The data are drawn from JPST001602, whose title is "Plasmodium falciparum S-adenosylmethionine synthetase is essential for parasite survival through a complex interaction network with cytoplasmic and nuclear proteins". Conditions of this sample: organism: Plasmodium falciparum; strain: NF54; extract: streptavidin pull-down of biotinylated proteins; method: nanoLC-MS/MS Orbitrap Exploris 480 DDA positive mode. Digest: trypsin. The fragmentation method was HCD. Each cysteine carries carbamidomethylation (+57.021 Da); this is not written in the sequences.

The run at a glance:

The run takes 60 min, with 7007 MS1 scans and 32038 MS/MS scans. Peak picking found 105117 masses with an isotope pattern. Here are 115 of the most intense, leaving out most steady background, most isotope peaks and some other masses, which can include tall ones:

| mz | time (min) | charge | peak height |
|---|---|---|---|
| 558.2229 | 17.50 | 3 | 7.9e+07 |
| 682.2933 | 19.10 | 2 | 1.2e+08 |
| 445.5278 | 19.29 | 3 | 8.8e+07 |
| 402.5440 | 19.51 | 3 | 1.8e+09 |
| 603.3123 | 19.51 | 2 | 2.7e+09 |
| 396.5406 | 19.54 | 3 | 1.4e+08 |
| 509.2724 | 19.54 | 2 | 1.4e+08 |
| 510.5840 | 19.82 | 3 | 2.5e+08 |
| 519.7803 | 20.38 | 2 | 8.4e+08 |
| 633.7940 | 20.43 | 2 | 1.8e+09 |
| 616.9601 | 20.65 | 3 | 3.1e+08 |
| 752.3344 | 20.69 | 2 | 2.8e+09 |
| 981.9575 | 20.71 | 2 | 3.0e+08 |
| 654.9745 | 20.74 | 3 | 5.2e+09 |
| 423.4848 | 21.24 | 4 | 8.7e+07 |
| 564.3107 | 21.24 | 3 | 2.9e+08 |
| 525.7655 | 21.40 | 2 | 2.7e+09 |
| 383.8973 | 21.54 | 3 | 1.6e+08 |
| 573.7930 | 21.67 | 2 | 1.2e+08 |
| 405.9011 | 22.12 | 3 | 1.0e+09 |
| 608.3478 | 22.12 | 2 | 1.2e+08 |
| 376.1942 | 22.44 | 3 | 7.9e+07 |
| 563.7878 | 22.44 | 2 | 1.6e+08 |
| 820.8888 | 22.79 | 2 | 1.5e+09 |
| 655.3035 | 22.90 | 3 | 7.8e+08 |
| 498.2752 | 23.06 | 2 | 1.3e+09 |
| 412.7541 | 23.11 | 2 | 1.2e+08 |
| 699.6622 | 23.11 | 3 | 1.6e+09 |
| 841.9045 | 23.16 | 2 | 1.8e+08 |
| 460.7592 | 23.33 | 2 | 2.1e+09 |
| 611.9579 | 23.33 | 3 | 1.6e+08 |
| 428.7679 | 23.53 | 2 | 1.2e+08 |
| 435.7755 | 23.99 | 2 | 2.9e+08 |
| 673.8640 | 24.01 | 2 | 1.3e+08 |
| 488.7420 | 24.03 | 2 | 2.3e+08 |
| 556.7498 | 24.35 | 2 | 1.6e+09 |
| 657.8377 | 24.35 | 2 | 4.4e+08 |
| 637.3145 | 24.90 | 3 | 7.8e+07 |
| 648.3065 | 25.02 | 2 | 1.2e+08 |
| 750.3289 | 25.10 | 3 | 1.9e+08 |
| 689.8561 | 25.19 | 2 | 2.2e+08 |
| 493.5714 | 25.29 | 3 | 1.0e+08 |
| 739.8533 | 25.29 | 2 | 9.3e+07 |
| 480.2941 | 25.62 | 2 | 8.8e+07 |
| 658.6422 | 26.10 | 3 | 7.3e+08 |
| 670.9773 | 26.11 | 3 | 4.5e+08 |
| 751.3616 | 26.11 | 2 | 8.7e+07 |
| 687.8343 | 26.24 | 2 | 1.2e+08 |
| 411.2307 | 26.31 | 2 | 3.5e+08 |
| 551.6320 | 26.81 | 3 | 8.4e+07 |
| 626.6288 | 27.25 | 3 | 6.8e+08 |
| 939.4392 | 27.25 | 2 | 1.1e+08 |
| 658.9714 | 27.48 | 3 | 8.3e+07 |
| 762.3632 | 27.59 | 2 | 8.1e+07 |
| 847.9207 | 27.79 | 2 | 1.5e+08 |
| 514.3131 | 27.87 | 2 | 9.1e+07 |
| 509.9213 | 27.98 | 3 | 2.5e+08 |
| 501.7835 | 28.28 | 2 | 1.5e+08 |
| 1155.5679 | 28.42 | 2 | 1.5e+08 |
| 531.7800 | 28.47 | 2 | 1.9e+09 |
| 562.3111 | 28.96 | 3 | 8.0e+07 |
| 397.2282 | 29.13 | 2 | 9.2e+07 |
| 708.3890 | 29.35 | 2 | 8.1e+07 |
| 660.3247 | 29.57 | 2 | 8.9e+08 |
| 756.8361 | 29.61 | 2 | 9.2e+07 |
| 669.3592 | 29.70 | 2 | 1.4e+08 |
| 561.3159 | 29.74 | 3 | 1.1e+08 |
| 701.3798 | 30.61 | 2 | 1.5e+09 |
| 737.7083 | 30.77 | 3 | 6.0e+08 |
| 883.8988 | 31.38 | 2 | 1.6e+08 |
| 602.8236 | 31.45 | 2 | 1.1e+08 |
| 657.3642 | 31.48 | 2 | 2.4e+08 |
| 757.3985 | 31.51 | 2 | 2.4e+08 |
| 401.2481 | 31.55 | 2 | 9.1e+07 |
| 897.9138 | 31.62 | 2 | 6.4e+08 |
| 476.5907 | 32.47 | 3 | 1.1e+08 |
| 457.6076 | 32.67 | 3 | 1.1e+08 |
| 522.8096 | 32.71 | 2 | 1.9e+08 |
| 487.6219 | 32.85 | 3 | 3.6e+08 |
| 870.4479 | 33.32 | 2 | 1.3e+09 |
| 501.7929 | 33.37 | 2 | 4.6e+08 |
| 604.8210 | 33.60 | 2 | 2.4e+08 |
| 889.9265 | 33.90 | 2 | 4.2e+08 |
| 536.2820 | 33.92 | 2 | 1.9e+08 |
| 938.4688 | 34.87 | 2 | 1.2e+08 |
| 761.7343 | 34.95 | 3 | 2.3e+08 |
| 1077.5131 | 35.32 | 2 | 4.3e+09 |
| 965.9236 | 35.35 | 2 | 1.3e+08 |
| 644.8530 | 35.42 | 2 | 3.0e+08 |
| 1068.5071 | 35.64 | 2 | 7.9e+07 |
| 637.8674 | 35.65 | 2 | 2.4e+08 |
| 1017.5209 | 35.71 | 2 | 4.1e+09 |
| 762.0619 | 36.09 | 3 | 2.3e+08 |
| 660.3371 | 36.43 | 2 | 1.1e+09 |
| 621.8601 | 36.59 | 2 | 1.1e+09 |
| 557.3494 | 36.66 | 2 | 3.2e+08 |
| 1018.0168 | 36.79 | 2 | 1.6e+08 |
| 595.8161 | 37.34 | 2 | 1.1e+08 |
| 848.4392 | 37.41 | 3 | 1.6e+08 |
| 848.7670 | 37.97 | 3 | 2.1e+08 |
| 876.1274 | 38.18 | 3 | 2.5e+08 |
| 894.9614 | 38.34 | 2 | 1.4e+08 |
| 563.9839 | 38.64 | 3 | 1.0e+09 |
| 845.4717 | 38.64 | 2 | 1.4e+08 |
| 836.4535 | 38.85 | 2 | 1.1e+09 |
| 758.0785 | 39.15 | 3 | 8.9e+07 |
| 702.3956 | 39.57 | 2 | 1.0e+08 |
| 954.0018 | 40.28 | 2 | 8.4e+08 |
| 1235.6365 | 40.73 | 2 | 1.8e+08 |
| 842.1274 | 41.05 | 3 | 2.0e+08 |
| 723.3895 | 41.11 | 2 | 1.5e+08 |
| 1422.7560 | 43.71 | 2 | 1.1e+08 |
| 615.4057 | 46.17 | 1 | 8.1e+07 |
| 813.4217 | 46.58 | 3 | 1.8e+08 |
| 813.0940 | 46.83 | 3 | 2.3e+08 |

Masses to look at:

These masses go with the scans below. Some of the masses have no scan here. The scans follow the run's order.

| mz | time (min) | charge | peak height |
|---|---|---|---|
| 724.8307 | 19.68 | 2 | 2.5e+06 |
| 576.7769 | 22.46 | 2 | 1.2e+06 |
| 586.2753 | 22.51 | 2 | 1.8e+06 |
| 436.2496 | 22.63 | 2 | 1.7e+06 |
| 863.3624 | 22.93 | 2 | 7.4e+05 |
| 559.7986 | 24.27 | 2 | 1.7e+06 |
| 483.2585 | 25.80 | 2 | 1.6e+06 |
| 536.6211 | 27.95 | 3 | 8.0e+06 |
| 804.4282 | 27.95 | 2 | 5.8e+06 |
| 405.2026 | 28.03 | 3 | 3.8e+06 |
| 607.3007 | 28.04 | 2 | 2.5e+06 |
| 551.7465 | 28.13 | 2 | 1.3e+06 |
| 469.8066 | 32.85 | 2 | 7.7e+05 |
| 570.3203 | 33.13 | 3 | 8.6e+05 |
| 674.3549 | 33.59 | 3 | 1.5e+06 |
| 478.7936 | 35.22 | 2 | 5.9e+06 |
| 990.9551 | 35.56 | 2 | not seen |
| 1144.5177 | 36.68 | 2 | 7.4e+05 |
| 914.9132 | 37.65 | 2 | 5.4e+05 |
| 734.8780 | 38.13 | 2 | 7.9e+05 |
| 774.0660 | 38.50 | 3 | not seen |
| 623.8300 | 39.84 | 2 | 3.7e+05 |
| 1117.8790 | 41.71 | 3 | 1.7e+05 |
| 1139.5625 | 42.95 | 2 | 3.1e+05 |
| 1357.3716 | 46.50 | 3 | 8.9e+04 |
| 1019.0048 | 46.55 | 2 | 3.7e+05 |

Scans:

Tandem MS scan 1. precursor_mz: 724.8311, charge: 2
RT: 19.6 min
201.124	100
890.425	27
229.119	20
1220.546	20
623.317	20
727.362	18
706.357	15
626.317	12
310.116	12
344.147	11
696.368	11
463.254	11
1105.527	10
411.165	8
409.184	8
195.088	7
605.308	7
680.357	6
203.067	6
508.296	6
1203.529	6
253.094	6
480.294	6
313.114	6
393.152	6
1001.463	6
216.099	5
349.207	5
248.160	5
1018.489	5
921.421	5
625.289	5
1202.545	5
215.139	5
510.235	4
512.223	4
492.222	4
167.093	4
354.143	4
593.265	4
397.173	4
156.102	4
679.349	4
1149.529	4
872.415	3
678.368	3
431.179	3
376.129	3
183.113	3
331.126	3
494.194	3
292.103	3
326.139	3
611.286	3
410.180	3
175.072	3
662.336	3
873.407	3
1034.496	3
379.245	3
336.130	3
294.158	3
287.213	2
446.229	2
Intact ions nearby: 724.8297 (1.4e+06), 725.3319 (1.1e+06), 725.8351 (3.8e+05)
Fragment ions:
mz,ion
175.072,internal-DS-CO
201.124,a2
203.067,internal-DS
216.099,internal-SQ
229.119,b2
248.160,y2
313.114,internal-DSQ-H2O
326.139,b3-H2O
331.126,internal-DSQ
344.147,b3
349.207,y3
431.179,b4
446.229,y4-NH3
463.254,y4
626.317,y5
727.362,y6
872.415,y7-H2O
873.407,y7-NH3
890.425,y7
1001.463,y8-NH3
1018.489,y8
1105.527,y9
1202.545,y10-H2O
1203.529,y10-NH3
1220.546,y10
Proposed peptide: DIDSQYTYNTTK
Estimated probability: 99%

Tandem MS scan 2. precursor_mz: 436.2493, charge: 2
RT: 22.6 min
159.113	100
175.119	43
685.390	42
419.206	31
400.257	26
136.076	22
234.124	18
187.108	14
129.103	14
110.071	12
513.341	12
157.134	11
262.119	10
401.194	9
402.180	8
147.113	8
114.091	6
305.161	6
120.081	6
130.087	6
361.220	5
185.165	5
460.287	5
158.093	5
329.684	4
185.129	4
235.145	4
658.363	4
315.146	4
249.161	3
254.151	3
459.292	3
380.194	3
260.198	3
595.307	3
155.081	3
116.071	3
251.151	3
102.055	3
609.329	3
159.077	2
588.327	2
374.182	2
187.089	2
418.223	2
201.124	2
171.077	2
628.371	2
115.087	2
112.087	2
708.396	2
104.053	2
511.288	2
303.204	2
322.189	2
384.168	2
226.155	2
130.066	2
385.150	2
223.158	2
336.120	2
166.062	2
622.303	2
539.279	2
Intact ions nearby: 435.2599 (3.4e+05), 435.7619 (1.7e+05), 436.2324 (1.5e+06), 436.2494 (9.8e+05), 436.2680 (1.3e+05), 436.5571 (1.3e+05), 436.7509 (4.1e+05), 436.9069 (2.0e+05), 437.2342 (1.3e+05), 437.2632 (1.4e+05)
Fragment ions:
mz,ion
129.103,y1-H2O
130.087,y1-NH3
147.113,y1
155.081,internal-PG
159.113,a2
187.108,b2
254.151,internal-PGV
303.204,y3
400.257,y4
513.341,y5
628.371,y6
685.390,y7
Proposed peptide: SVGDLPGVK
Estimated probability: 99%

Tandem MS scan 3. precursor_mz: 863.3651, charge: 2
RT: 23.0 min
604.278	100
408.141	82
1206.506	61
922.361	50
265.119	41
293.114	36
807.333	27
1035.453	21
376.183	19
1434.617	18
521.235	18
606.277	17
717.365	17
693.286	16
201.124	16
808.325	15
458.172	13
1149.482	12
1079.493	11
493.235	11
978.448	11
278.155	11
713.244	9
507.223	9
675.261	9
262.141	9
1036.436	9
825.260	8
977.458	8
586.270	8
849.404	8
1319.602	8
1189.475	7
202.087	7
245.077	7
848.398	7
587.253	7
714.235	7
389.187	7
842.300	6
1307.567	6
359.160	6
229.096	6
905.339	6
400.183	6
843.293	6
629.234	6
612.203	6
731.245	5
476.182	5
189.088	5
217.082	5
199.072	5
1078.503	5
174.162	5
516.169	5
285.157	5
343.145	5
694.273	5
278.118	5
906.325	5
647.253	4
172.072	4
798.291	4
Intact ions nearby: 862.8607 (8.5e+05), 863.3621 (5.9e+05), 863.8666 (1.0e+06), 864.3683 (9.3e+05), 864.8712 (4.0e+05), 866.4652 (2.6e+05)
Fragment ions:
mz,ion
189.088,a2
199.072,b2-H2O
217.082,b2
262.141,y2
343.145,internal-PMN
359.160,y3-NH3
376.183,y3
458.172,internal-PMND
476.182,internal-NTEM
507.223,y4
586.270,y5-H2O
587.253,y5-NH3
604.278,y5
717.365,y6
731.245,b7-NH3
848.398,y7
849.404,y7+i
977.458,y8
1078.503,y9
Proposed peptide: ESSDNNTEMLPMNDK with an M+1 precursor
Estimated probability: 90%

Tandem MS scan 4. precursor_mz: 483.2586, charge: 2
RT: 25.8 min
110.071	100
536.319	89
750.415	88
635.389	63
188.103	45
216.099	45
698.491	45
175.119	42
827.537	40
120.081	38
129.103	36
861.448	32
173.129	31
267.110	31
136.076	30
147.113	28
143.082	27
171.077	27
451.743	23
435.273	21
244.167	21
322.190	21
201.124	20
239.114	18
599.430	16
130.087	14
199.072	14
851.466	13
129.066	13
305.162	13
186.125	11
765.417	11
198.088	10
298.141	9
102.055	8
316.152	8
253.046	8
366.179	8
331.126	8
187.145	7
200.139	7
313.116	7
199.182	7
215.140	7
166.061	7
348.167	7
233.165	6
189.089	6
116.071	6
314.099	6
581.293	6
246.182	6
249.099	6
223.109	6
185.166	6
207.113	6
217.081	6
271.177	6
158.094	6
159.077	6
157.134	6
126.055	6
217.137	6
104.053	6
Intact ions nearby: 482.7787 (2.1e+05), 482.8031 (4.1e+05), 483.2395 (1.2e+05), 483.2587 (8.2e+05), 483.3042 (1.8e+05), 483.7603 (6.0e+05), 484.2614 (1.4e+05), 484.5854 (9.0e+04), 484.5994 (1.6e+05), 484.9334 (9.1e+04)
Fragment ions:
mz,ion
120.081,imm(F)
158.094,y1-NH3
173.129,internal-VT-CO
175.119,y1
187.145,internal-TI-CO
188.103,a2
189.089,internal-TD-CO
198.088,b2-H2O
199.072,b2-NH3
201.124,internal-VT
215.140,internal-TI
216.099,b2
217.081,internal-TD
298.141,internal-TDV-H2O
305.162,y2-NH3
313.116,b3-H2O
314.099,b3-NH3
316.152,internal-TDV
322.190,y2
331.126,b3
435.273,y3
536.319,y4
635.389,y5
750.415,y6
851.466,y7
Proposed peptide: NTDVTIFR
Estimated probability: 99%

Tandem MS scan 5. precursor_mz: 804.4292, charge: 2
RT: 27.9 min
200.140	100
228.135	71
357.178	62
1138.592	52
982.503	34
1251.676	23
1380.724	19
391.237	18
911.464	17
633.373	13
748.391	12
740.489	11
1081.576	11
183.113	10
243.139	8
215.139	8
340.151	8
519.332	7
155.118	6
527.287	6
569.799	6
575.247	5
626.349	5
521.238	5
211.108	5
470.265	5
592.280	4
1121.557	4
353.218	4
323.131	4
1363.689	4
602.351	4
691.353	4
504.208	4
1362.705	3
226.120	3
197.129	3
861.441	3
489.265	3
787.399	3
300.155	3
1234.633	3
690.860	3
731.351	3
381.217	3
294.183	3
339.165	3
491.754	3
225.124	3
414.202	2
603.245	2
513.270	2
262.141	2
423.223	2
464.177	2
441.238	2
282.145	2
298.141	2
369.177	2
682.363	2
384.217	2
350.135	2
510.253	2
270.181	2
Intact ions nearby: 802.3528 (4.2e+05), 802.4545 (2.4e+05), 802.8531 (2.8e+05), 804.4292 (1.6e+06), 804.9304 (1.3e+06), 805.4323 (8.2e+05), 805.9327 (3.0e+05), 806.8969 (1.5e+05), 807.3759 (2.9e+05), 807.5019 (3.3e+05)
Fragment ions:
mz,ion
200.140,a2
211.108,b2-NH3
228.135,b2
270.181,internal-IGV
282.145,internal-EIG-H2O
294.183,y2
300.155,internal-EIG
339.165,b3-H2O
340.151,b3-NH3
350.135,internal-AYD
357.178,b3
391.237,y3
464.177,internal-AYDN
470.265,b4
491.754,y8(2+)
510.253,b5-NH3
519.332,y4
521.238,internal-YDNK
527.287,b5
569.799,y10(2+)
626.349,b6
633.373,y5
690.860,y12(2+)
911.464,y7
982.503,y8
1081.576,y9
1121.557,y10-NH3
1138.592,y10
1251.676,y11
1362.705,y12-H2O
1363.689,y12-NH3
1380.724,y12
Proposed peptide: NIEIGVAYDNKPFK
Estimated probability: 99%

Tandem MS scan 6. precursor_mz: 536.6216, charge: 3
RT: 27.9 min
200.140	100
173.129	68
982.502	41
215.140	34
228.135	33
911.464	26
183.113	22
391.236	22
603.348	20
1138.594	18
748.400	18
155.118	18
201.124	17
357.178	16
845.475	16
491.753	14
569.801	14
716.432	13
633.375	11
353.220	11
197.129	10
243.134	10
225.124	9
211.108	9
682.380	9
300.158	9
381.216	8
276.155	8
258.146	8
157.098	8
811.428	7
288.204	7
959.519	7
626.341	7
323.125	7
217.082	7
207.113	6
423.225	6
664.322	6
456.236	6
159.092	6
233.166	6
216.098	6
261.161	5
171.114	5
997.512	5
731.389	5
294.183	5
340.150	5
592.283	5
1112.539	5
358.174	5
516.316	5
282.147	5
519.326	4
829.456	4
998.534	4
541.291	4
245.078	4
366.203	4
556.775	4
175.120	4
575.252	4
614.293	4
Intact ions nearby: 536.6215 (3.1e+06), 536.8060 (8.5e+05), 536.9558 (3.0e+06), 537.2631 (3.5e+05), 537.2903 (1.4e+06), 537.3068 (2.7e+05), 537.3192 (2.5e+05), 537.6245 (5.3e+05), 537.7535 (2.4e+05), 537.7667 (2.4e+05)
Same neutral mass as scan 5, at another charge and at about the same time. The peaks in common include that scan's y3, y4, y5, y7, y8, y8(2+), y10 and y10(2+).
Fragment ions:
mz,ion
157.098,internal-GV
171.114,internal-IG
200.140,a2
211.108,b2-NH3
215.140,internal-IE-CO
225.124,internal-IE-H2O
228.135,b2
243.134,internal-IE
282.147,internal-EIG-H2O
294.183,y2
300.158,internal-EIG
340.150,b3-NH3
357.178,b3
358.174,internal-DNK
391.236,y3
456.236,y7(2+)
491.753,y8(2+)
519.326,y4
541.291,y9(2+)
569.801,y10(2+)
633.375,y5
748.400,y6
911.464,y7
982.502,y8
1138.594,y10
Proposed peptide: NIEIGVAYDNKPFK
Estimated probability: 99%
Probably mixed in: LNELSVELR (2+), giving y1 175.120, y2 288.204, y4 516.316, y5 603.348, y6 716.432, y7 845.475, y8 959.519

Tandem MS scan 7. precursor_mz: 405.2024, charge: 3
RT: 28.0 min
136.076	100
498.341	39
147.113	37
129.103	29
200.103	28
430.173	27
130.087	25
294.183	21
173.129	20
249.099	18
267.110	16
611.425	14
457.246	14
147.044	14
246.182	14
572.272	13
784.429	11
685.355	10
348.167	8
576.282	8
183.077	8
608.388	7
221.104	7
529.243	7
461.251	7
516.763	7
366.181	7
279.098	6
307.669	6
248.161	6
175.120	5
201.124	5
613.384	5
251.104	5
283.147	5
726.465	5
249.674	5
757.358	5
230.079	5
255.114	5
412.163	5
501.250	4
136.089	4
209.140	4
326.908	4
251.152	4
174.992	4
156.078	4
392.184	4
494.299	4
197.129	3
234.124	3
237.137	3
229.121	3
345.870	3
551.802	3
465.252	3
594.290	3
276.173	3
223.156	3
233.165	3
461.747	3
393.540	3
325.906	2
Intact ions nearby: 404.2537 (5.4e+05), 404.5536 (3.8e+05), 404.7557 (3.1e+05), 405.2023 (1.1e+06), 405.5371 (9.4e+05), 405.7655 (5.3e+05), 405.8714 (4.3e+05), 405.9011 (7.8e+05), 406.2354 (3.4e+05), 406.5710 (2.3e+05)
Fragment ions:
mz,ion
129.103,y1-H2O
130.087,y1-NH3
136.076,imm(Y)
147.113,y1
201.124,internal-LD-CO
209.140,internal-HV-CO
229.121,internal-LD
237.137,internal-HV
249.099,internal-EH-H2O
251.104,internal-DY-CO
267.110,internal-EH
276.173,y2-H2O
279.098,internal-DY
294.183,y2
348.167,internal-EHV-H2O
366.181,internal-EHV
392.184,internal-LDY
412.163,b3-H2O
430.173,b3
457.246,y3
461.251,y7(2+)
501.250,a4
516.763,y8-H2O(2+)
529.243,b4
572.272,y4
685.355,y5
757.358,b6
784.429,y6
Proposed peptide: YEHVLDYFK
Estimated probability: 99%

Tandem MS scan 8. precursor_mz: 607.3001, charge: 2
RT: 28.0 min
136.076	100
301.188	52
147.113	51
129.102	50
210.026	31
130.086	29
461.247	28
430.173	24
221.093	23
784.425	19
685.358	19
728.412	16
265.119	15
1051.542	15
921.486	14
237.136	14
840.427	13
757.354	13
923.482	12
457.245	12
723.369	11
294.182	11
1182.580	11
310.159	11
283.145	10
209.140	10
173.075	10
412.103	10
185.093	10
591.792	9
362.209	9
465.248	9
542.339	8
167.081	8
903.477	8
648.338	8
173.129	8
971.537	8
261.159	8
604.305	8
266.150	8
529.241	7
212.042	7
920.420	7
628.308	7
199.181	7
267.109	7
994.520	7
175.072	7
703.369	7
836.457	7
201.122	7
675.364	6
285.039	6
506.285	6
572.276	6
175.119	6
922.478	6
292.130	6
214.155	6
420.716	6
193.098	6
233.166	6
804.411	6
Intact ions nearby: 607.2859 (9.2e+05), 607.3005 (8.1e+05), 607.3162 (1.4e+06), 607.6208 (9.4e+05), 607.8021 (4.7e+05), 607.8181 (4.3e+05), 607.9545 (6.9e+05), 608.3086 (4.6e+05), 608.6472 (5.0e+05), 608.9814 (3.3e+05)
The same neutral mass as scan 7, at another charge and at about the same time. The peaks in common include scan 7's b6, y1, y2, y3, y4, y5, y6 and y7(2+).
Fragment ions:
mz,ion
129.102,y1-H2O
130.086,y1-NH3
136.076,imm(Y)
147.113,y1
209.140,internal-HV-CO
237.136,internal-HV
267.109,internal-EH
294.182,y2
430.173,b3
457.245,y3
461.247,y7(2+)
465.248,internal-HVLD
529.241,b4
572.276,y4
685.358,y5
757.354,b6
784.425,y6
903.477,y7-H2O
920.420,b7
921.486,y7
Proposed peptide: YEHVLDYFK
Estimated probability: 99%

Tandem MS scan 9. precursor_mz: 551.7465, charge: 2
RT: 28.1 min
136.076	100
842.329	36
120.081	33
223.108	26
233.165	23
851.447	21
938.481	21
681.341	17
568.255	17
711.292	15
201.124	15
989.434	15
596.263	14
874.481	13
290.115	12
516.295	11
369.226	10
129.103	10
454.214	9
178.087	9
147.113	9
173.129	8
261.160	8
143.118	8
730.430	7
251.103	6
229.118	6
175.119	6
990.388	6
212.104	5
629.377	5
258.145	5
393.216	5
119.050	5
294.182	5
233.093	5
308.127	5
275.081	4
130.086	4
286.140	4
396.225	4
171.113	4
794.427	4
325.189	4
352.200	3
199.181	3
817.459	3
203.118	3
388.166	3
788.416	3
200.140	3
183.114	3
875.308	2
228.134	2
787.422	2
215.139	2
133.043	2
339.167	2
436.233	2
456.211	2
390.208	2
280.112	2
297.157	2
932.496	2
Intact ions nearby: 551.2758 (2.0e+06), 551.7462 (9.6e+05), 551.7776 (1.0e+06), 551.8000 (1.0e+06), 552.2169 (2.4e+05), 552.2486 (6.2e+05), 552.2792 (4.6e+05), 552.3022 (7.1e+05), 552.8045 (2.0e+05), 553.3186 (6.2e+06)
Fragment ions:
mz,ion
120.081,imm(F)
133.043,imm(C(cam))
175.119,y1
233.165,a2
261.160,b2
436.233,y3
596.263,y4
711.292,y5
842.329,y6
Proposed peptide: IFMDCFNR
Estimated probability: 99%
Probably mixed in: YSGLINCFK (2+), giving y1 147.113, b2 251.103, y2 294.182, b3 308.127, y3 454.214, y4 568.255, y5 681.341, y6 794.427, y7 851.447, y8 938.481

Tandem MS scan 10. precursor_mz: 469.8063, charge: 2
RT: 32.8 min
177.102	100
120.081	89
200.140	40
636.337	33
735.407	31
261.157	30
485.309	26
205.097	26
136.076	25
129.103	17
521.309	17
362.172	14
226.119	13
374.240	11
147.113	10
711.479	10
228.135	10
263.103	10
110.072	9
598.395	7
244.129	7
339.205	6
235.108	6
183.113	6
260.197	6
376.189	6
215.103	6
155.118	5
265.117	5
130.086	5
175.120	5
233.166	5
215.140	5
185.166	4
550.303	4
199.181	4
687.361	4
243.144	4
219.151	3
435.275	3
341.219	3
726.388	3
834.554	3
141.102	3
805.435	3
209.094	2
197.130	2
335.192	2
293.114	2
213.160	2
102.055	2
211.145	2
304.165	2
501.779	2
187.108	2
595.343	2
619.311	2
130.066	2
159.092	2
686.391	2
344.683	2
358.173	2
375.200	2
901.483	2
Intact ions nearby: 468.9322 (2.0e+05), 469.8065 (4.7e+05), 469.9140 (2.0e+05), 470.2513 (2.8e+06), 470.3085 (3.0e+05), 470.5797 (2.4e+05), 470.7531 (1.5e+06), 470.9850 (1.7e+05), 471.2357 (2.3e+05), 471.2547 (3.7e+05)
Fragment ions:
mz,ion
129.103,y1-H2O
130.086,y1-NH3
147.113,y1
200.140,a2
228.135,b2
260.197,y2
341.219,b3
485.309,y4
598.395,y5
711.479,y6
Proposed peptide: NILLPQLK
Estimated probability: 80%
Probably mixed in: GFVDFLNK (2+), giving b2 205.097, y2 261.157, b3 304.165, y3 374.240, y4 521.309, y5 636.337, y6 735.407

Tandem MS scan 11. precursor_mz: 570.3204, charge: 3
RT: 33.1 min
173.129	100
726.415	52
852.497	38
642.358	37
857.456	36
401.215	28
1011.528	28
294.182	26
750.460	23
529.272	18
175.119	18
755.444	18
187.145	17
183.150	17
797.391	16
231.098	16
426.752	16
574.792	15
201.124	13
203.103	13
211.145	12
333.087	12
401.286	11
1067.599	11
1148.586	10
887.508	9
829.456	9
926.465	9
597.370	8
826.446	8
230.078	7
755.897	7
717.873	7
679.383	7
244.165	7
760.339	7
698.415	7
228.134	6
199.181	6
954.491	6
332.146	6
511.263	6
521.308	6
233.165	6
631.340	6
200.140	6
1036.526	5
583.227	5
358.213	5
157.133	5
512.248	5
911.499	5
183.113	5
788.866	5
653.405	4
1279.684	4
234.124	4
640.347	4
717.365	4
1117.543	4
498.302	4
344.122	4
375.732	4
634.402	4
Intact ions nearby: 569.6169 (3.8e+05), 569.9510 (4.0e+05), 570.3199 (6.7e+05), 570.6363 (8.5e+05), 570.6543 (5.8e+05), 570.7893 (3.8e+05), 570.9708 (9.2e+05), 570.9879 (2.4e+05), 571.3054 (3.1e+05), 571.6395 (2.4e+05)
Fragment ions:
mz,ion
175.119,y1
401.215,y3
426.752,y7(2+)
498.302,b4
511.263,y4-H2O
512.248,y4-NH3
529.272,y4
597.370,b5
642.358,y5
726.415,b6
755.444,y6
829.456,a7
852.497,y7
857.456,b7
1067.599,b9
Proposed peptide: LREVVEMPLLQPER
Estimated probability: 99%
Probably mixed in: ICGDIHGQFYDLLR (3+), giving y3 401.286, y5 679.383, y6 826.446, y8 1011.528, y9 1148.586

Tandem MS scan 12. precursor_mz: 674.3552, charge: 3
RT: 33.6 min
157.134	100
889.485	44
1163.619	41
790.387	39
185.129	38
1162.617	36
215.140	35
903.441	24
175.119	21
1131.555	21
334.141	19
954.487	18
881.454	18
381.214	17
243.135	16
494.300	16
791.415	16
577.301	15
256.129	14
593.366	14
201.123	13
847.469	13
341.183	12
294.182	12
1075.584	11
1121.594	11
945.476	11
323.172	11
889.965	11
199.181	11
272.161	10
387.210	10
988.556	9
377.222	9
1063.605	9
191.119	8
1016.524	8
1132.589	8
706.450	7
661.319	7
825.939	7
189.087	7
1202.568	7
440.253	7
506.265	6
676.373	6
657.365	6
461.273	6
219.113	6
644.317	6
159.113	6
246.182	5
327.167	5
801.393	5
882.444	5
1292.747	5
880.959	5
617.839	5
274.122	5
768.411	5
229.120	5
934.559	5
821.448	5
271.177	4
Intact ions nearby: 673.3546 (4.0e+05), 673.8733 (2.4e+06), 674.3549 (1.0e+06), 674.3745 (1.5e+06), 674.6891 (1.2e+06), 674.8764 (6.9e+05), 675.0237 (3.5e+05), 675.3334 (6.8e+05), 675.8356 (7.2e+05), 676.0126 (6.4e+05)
Fragment ions:
mz,ion
215.140,a2
243.135,b2
294.182,y2
381.214,y3
494.300,y4
593.366,y5
706.450,y6
825.939,y14(2+)
880.959,y15-H2O(2+)
881.454,y15-NH3(2+)
889.965,y15(2+)
934.559,y8
945.476,y16-H2O(2+)
954.487,y16(2+)
1063.605,y9
1292.747,y11
Proposed peptide: IEQDNETKEDLIVLSFK
Estimated probability: 99%
Probably mixed in: AISSVVNVAEMVK (2+), giving b2 185.129, y2 246.182, b3 272.161, y3 377.222, y4 506.265, y5 577.301, y6 676.373, y8 889.485, y9 988.556, y10 1075.584, y11 1162.617

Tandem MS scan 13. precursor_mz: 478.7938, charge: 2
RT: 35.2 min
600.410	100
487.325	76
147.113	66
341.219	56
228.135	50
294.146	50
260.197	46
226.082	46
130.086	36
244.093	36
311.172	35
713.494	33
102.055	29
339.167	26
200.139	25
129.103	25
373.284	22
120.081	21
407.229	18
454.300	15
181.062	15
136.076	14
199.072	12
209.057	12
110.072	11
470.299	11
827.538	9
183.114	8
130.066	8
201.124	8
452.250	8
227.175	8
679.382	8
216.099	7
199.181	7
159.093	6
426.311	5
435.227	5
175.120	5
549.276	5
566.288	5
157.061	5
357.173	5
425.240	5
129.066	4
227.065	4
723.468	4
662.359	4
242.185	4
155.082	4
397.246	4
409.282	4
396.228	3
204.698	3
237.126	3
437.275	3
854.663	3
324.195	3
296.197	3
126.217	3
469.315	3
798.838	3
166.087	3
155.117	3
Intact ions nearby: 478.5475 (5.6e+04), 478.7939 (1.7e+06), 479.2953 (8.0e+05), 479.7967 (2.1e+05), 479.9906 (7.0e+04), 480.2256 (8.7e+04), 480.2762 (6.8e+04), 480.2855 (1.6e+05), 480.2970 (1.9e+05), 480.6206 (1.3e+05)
Fragment ions:
mz,ion
102.055,a1
129.103,y1-H2O
130.086,y1-NH3
147.113,y1
199.181,internal-IL-CO
200.139,internal-NI-CO
216.099,a2
226.082,b2-H2O
227.065,b2-NH3
227.175,internal-IL
228.135,internal-NI
242.185,y2-H2O
244.093,b2
260.197,y2
339.167,b3-H2O
341.219,internal-NIL
373.284,y3
452.250,b4-H2O
469.315,y4-H2O
470.299,y4-NH3
487.325,y4
600.410,y5
679.382,b6-H2O
713.494,y6
827.538,y7
Proposed peptide: ENILNLIK
Estimated probability: 98%

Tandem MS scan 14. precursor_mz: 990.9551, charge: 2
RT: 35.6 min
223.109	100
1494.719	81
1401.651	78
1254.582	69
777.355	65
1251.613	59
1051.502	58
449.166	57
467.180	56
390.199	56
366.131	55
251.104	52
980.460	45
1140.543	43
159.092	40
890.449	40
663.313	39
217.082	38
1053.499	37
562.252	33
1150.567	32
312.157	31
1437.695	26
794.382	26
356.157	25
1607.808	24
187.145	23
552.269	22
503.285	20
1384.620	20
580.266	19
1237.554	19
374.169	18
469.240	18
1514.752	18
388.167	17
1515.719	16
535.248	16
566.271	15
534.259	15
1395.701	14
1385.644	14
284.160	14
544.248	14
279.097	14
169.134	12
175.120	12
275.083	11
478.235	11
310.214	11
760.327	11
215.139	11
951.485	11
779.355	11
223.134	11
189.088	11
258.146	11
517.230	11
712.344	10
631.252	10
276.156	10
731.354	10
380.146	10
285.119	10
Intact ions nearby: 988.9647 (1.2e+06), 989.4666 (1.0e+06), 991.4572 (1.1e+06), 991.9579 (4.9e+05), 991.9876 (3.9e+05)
Fragment ions:
mz,ion
187.145,internal-TL-CO
189.088,internal-DT-CO
215.139,internal-TL
217.082,internal-DT
223.109,a2
251.104,b2
258.146,y2-H2O
275.083,internal-NC
276.156,y2
279.097,internal-YD
366.131,b3
380.146,internal-YDT
388.167,internal-INC
390.199,y3
449.166,b4-H2O
467.180,b4
478.235,internal-NSYI
503.285,y4
552.269,a5
562.252,b5-H2O
580.266,b5
663.313,y5
760.327,y6-NH3
777.355,y6
890.449,y7
1053.499,y8
1140.543,y9
1237.554,y10-NH3
1254.582,y10
1384.620,y11-NH3
1401.651,y11
1514.752,y12
Proposed peptide: SYDTLFNSYINCINEK
Estimated probability: 99%

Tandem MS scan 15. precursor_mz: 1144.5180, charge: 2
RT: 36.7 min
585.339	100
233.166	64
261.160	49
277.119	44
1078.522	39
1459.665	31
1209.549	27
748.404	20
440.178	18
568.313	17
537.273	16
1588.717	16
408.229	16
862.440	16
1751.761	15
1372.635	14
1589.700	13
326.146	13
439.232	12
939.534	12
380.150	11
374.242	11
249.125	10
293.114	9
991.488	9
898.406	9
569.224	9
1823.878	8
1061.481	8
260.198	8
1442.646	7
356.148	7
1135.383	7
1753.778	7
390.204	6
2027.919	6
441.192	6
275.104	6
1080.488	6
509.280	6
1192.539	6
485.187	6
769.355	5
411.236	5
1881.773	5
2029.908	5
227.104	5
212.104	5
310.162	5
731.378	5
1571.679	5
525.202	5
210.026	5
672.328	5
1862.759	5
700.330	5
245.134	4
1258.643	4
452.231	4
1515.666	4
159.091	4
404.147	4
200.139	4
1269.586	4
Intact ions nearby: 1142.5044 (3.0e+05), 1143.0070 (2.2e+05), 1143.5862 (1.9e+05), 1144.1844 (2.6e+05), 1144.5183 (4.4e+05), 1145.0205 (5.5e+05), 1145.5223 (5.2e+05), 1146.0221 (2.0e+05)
Fragment ions:
mz,ion
212.104,internal-PN
233.166,a2
249.125,internal-FE-CO
260.198,y2
261.160,b2
275.104,internal-EY-H2O
277.119,internal-FE
293.114,internal-EY
326.146,internal-PNN
374.242,y3
390.204,internal-IFE
408.229,b3
439.232,internal-PNNL
509.280,a4
537.273,b4
568.313,y5-NH3
569.224,internal-FEYE
585.339,y5
700.330,b5
731.378,y6-NH3
748.404,y6
862.440,y7
898.406,b7-H2O
991.488,y8
1061.481,b8-H2O
1078.522,y9
1192.539,y10-NH3
1209.549,y10
1372.635,y11
1442.646,y12-NH3
1459.665,y12
1571.679,y13-NH3
1588.717,y13
1751.761,y14
Proposed peptide: FIFEYESYMSENYPNNLK
Estimated probability: 99%

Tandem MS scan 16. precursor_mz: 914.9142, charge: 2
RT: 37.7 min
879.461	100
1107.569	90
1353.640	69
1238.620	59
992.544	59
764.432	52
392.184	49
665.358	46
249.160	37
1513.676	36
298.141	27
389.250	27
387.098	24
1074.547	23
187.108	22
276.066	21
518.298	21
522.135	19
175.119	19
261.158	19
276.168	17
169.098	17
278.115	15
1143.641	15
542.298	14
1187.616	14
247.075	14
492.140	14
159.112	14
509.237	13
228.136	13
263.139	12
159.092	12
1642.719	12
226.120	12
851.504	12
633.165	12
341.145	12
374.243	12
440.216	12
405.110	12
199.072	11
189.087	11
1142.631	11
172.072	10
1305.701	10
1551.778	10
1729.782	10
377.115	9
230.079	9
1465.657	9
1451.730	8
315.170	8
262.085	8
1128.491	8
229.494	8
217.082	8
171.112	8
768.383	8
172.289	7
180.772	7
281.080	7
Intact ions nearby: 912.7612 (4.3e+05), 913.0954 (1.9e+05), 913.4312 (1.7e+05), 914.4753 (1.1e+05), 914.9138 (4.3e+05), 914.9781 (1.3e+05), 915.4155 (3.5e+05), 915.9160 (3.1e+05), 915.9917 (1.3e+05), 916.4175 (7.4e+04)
Fragment ions:
mz,ion
159.112,a2
169.098,b2-H2O
175.119,y1
187.108,b2
189.087,internal-SE-CO
199.072,internal-SE-H2O
217.082,internal-SE
247.075,internal-DM
276.066,internal-CD
276.168,y2
298.141,b3-H2O
377.115,internal-SEC
387.098,internal-ECD-H2O
389.250,y3
405.110,internal-ECD
492.140,internal-SECD
518.298,y4
522.135,internal-CDMD
665.358,y5
764.432,y6
879.461,y7
992.544,y8
1107.569,y9
1238.620,y10
1353.640,y11
1513.676,y12
1642.719,y13
Proposed peptide: VSECDMDIDVFELTR
Estimated probability: 99%

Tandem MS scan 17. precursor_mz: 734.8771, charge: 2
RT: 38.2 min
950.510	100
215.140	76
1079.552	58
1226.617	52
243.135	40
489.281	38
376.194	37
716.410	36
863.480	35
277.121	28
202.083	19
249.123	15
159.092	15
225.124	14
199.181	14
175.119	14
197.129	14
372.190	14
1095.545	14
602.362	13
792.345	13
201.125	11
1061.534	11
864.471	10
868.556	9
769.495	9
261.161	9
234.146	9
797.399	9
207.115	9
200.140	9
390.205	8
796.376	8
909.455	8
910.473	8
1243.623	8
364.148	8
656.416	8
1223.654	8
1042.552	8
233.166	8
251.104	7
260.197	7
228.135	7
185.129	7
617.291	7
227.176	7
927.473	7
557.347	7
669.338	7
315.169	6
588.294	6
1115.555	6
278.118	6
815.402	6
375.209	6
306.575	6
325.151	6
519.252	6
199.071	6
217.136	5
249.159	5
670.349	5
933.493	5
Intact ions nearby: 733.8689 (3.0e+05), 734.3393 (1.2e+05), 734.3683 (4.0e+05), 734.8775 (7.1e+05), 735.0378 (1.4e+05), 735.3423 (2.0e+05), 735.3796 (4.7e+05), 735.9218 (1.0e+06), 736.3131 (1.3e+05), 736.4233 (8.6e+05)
Fragment ions:
mz,ion
175.119,y1
199.181,internal-IL-CO
200.140,internal-NI-CO
201.125,internal-LS
202.083,internal-SN
215.140,a2
225.124,b2-H2O
227.176,internal-IL
228.135,internal-NI
233.166,internal-LF-CO
243.135,b2
249.123,internal-FE-CO
261.161,internal-LF
277.121,internal-FE
315.169,internal-LSN
372.190,b3-H2O
376.194,y3
390.205,b3
489.281,y4
519.252,b4
602.362,y5
670.349,y11(2+)
716.410,y6
863.480,y7
933.493,y8-NH3
950.510,y8
1061.534,y9-H2O
1079.552,y9
1226.617,y10
Proposed peptide: ELFESFNILSNR
Estimated probability: 99%

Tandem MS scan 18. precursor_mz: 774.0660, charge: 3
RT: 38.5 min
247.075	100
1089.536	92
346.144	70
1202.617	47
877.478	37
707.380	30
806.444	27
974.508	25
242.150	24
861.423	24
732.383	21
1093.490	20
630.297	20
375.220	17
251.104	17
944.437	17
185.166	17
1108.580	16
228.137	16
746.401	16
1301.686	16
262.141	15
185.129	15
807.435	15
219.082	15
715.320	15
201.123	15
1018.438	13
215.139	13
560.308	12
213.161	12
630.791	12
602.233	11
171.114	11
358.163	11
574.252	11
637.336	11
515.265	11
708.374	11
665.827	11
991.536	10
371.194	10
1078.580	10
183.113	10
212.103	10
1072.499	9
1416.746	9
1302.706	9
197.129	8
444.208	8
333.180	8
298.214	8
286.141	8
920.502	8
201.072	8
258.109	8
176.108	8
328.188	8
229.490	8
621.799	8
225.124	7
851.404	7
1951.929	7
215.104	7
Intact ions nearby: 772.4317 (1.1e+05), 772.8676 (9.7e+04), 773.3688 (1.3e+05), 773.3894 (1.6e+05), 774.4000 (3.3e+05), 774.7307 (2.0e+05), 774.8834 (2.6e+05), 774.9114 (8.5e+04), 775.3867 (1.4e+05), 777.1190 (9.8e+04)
Fragment ions:
mz,ion
225.124,b2-NH3
242.150,b2
262.141,y2
333.180,y3
371.194,b3
444.208,y4-NH3
560.308,y5
630.297,b11(2+)
707.380,y6
746.401,y14(2+)
806.444,y7
877.478,y8
944.437,b8
Proposed peptide: LQETDKNDLSDALAVFVQADK
Estimated probability: 99%
Probably mixed in: MDVIDLEDEIIDK (2+), giving b2 247.075, b3 346.144, y6 732.383, y7 861.423, y8 974.508, y9 1089.536, y10 1202.617, y11 1301.686

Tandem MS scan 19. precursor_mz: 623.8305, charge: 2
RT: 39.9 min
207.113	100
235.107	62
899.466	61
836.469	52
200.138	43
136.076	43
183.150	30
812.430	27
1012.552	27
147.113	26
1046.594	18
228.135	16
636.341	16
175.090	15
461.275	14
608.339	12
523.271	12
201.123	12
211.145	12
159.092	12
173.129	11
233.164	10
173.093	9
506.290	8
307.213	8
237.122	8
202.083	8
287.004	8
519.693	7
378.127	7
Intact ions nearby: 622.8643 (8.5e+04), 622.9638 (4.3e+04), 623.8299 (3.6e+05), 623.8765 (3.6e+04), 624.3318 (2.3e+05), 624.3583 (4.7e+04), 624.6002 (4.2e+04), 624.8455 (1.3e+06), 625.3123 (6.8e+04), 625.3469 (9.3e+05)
Fragment ions:
mz,ion
147.113,y1
173.129,internal-IS-CO
200.138,internal-NI-CO
201.123,internal-IS
202.083,internal-SN
207.113,a2
228.135,internal-NI
235.107,b2
461.275,y4
608.339,y5
812.430,y7
899.466,y8
1012.552,y9
Proposed peptide: SFISGFFSNIK
Estimated probability: 99%

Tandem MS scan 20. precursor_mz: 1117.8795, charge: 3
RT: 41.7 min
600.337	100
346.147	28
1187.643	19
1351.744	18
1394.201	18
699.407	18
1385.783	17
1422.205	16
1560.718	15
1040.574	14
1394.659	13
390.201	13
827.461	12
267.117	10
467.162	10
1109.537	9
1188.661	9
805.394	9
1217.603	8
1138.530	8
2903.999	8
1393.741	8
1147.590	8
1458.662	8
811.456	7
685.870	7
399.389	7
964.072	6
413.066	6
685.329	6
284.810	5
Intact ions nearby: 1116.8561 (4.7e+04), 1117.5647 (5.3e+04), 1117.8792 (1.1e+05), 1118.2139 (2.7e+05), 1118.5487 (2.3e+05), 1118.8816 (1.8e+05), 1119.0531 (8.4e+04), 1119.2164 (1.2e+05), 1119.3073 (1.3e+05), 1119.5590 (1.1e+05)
Fragment ions:
mz,ion
346.147,b3
390.201,y3
467.162,internal-DMYG
600.337,y5
699.407,y6
827.461,y7
1040.574,y9
1187.643,y10
1385.783,y12
1422.205,y25(2+)
Proposed peptide: VDMYGPSTCEDNFIHTVVVFNVQVPINEK
Estimated probability: 90%

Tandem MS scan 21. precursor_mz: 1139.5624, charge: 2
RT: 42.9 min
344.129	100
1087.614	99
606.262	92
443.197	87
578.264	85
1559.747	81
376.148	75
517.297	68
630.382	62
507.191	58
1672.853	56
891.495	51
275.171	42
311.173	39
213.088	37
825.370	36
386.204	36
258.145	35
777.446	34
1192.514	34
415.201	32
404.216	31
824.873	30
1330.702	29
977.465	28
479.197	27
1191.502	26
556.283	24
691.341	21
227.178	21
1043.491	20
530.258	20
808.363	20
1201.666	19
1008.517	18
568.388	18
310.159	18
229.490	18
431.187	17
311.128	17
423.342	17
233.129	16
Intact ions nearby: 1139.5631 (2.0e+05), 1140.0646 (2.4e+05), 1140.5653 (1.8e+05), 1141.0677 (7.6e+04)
Fragment ions:
mz,ion
213.088,internal-PD
233.129,a2
258.145,y2-NH3
275.171,y2
311.173,internal-NPV
344.129,internal-PDM
376.148,b3
386.204,y3-H2O
404.216,y3
443.197,internal-PDMV
479.197,a4
507.191,b4
517.297,y4
556.283,internal-PDMVI
578.264,a5
606.262,b5
630.382,y5
777.446,y6
891.495,y7
1087.614,y9
1191.502,b10
1192.514,b10+i
1201.666,y10
1330.702,y11
1672.853,y14
Proposed peptide: YPDMVINDENPVNFLLEQK
Estimated probability: 99%

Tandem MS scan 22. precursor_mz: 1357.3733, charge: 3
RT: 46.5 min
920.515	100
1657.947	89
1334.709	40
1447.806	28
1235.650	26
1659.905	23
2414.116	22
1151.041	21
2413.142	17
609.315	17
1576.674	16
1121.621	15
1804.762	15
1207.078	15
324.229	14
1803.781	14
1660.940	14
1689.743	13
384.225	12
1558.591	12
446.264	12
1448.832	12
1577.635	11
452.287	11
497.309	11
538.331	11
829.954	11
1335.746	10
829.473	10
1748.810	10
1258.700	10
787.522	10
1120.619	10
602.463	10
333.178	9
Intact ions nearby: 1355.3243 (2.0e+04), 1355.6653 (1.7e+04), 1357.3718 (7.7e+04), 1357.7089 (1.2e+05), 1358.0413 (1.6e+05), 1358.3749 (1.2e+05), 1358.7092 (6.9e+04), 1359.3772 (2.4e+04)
Fragment ions:
mz,ion
324.229,internal-IPI
333.178,y3
384.225,internal-GINV
446.264,y4
497.309,b5
609.315,y5
829.473,y15(2+)
920.515,y8
1120.619,y10
1207.078,b22(2+)
1235.650,y11
1334.709,y12
1447.806,y13
1657.947,y15
2413.142,b22
Proposed peptide: IGINVNLDDTSGIHTIYDDENIPIIVDSIPITYIGEK
Estimated probability: 90%

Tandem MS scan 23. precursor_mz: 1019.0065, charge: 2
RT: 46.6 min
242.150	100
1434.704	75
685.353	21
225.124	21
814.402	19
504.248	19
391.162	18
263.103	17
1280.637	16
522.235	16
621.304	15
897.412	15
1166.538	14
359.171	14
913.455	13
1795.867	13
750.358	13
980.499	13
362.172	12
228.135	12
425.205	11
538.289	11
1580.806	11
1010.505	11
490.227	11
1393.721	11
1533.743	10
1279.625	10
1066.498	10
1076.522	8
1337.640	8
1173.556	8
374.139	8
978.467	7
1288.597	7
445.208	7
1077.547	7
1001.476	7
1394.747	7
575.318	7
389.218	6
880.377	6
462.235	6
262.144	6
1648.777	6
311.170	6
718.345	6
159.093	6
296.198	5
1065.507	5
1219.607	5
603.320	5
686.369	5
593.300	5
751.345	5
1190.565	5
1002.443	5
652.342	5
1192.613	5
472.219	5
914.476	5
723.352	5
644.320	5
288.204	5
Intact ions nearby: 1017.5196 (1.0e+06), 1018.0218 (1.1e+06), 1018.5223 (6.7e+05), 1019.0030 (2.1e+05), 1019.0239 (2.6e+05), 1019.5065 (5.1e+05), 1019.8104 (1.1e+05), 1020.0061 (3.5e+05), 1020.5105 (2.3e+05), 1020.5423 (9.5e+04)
Fragment ions:
mz,ion
225.124,b2-NH3
242.150,b2
262.144,y2
263.103,internal-FD
359.171,internal-PFN
362.172,internal-FDV
389.218,b3
391.162,internal-QFD
425.205,y3
490.227,internal-QFDV
504.248,b4
522.235,internal-PFNY
538.289,y4
575.318,a5
603.320,b5
621.304,internal-PFNYV
685.353,y5
814.402,y6
913.455,y7
1010.505,prec-NH3(2+)
1076.522,y8
1173.556,y9-NH3
1190.565,y9
1337.640,y10
1434.704,y11
1533.743,y12
1648.777,y13
1795.867,y14
Proposed peptide: IQFDVPFNYVEFLYDK
Estimated probability: 99%

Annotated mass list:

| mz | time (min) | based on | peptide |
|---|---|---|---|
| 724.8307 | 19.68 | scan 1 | DIDSQYTYNTTK |
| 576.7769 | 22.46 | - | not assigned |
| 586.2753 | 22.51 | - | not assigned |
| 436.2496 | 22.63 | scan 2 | SVGDLPGVK |
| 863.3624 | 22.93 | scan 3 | ESSDNNTEMLPMNDK with an M+1 precursor |
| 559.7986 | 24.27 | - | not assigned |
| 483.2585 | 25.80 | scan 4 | NTDVTIFR |
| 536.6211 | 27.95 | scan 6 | NIEIGVAYDNKPFK |
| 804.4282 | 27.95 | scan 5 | NIEIGVAYDNKPFK |
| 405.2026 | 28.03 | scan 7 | YEHVLDYFK |
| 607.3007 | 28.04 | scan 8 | YEHVLDYFK |
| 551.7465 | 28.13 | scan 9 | IFMDCFNR |
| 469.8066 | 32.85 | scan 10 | NILLPQLK (uncertain) |
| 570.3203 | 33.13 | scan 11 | LREVVEMPLLQPER |
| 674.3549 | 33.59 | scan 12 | IEQDNETKEDLIVLSFK |
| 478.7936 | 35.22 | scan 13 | ENILNLIK |
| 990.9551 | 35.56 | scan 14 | SYDTLFNSYINCINEK |
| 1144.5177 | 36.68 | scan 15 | FIFEYESYMSENYPNNLK |
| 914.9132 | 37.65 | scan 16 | VSECDMDIDVFELTR |
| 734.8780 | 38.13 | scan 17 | ELFESFNILSNR |
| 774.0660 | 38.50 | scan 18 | LQETDKNDLSDALAVFVQADK |
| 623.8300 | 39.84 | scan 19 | SFISGFFSNIK |
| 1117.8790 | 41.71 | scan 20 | VDMYGPSTCEDNFIHTVVVFNVQVPINEK |
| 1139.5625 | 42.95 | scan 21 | YPDMVINDENPVNFLLEQK |
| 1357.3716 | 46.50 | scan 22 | IGINVNLDDTSGIHTIYDDENIPIIVDSIPITYIGEK |
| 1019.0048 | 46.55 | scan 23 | IQFDVPFNYVEFLYDK |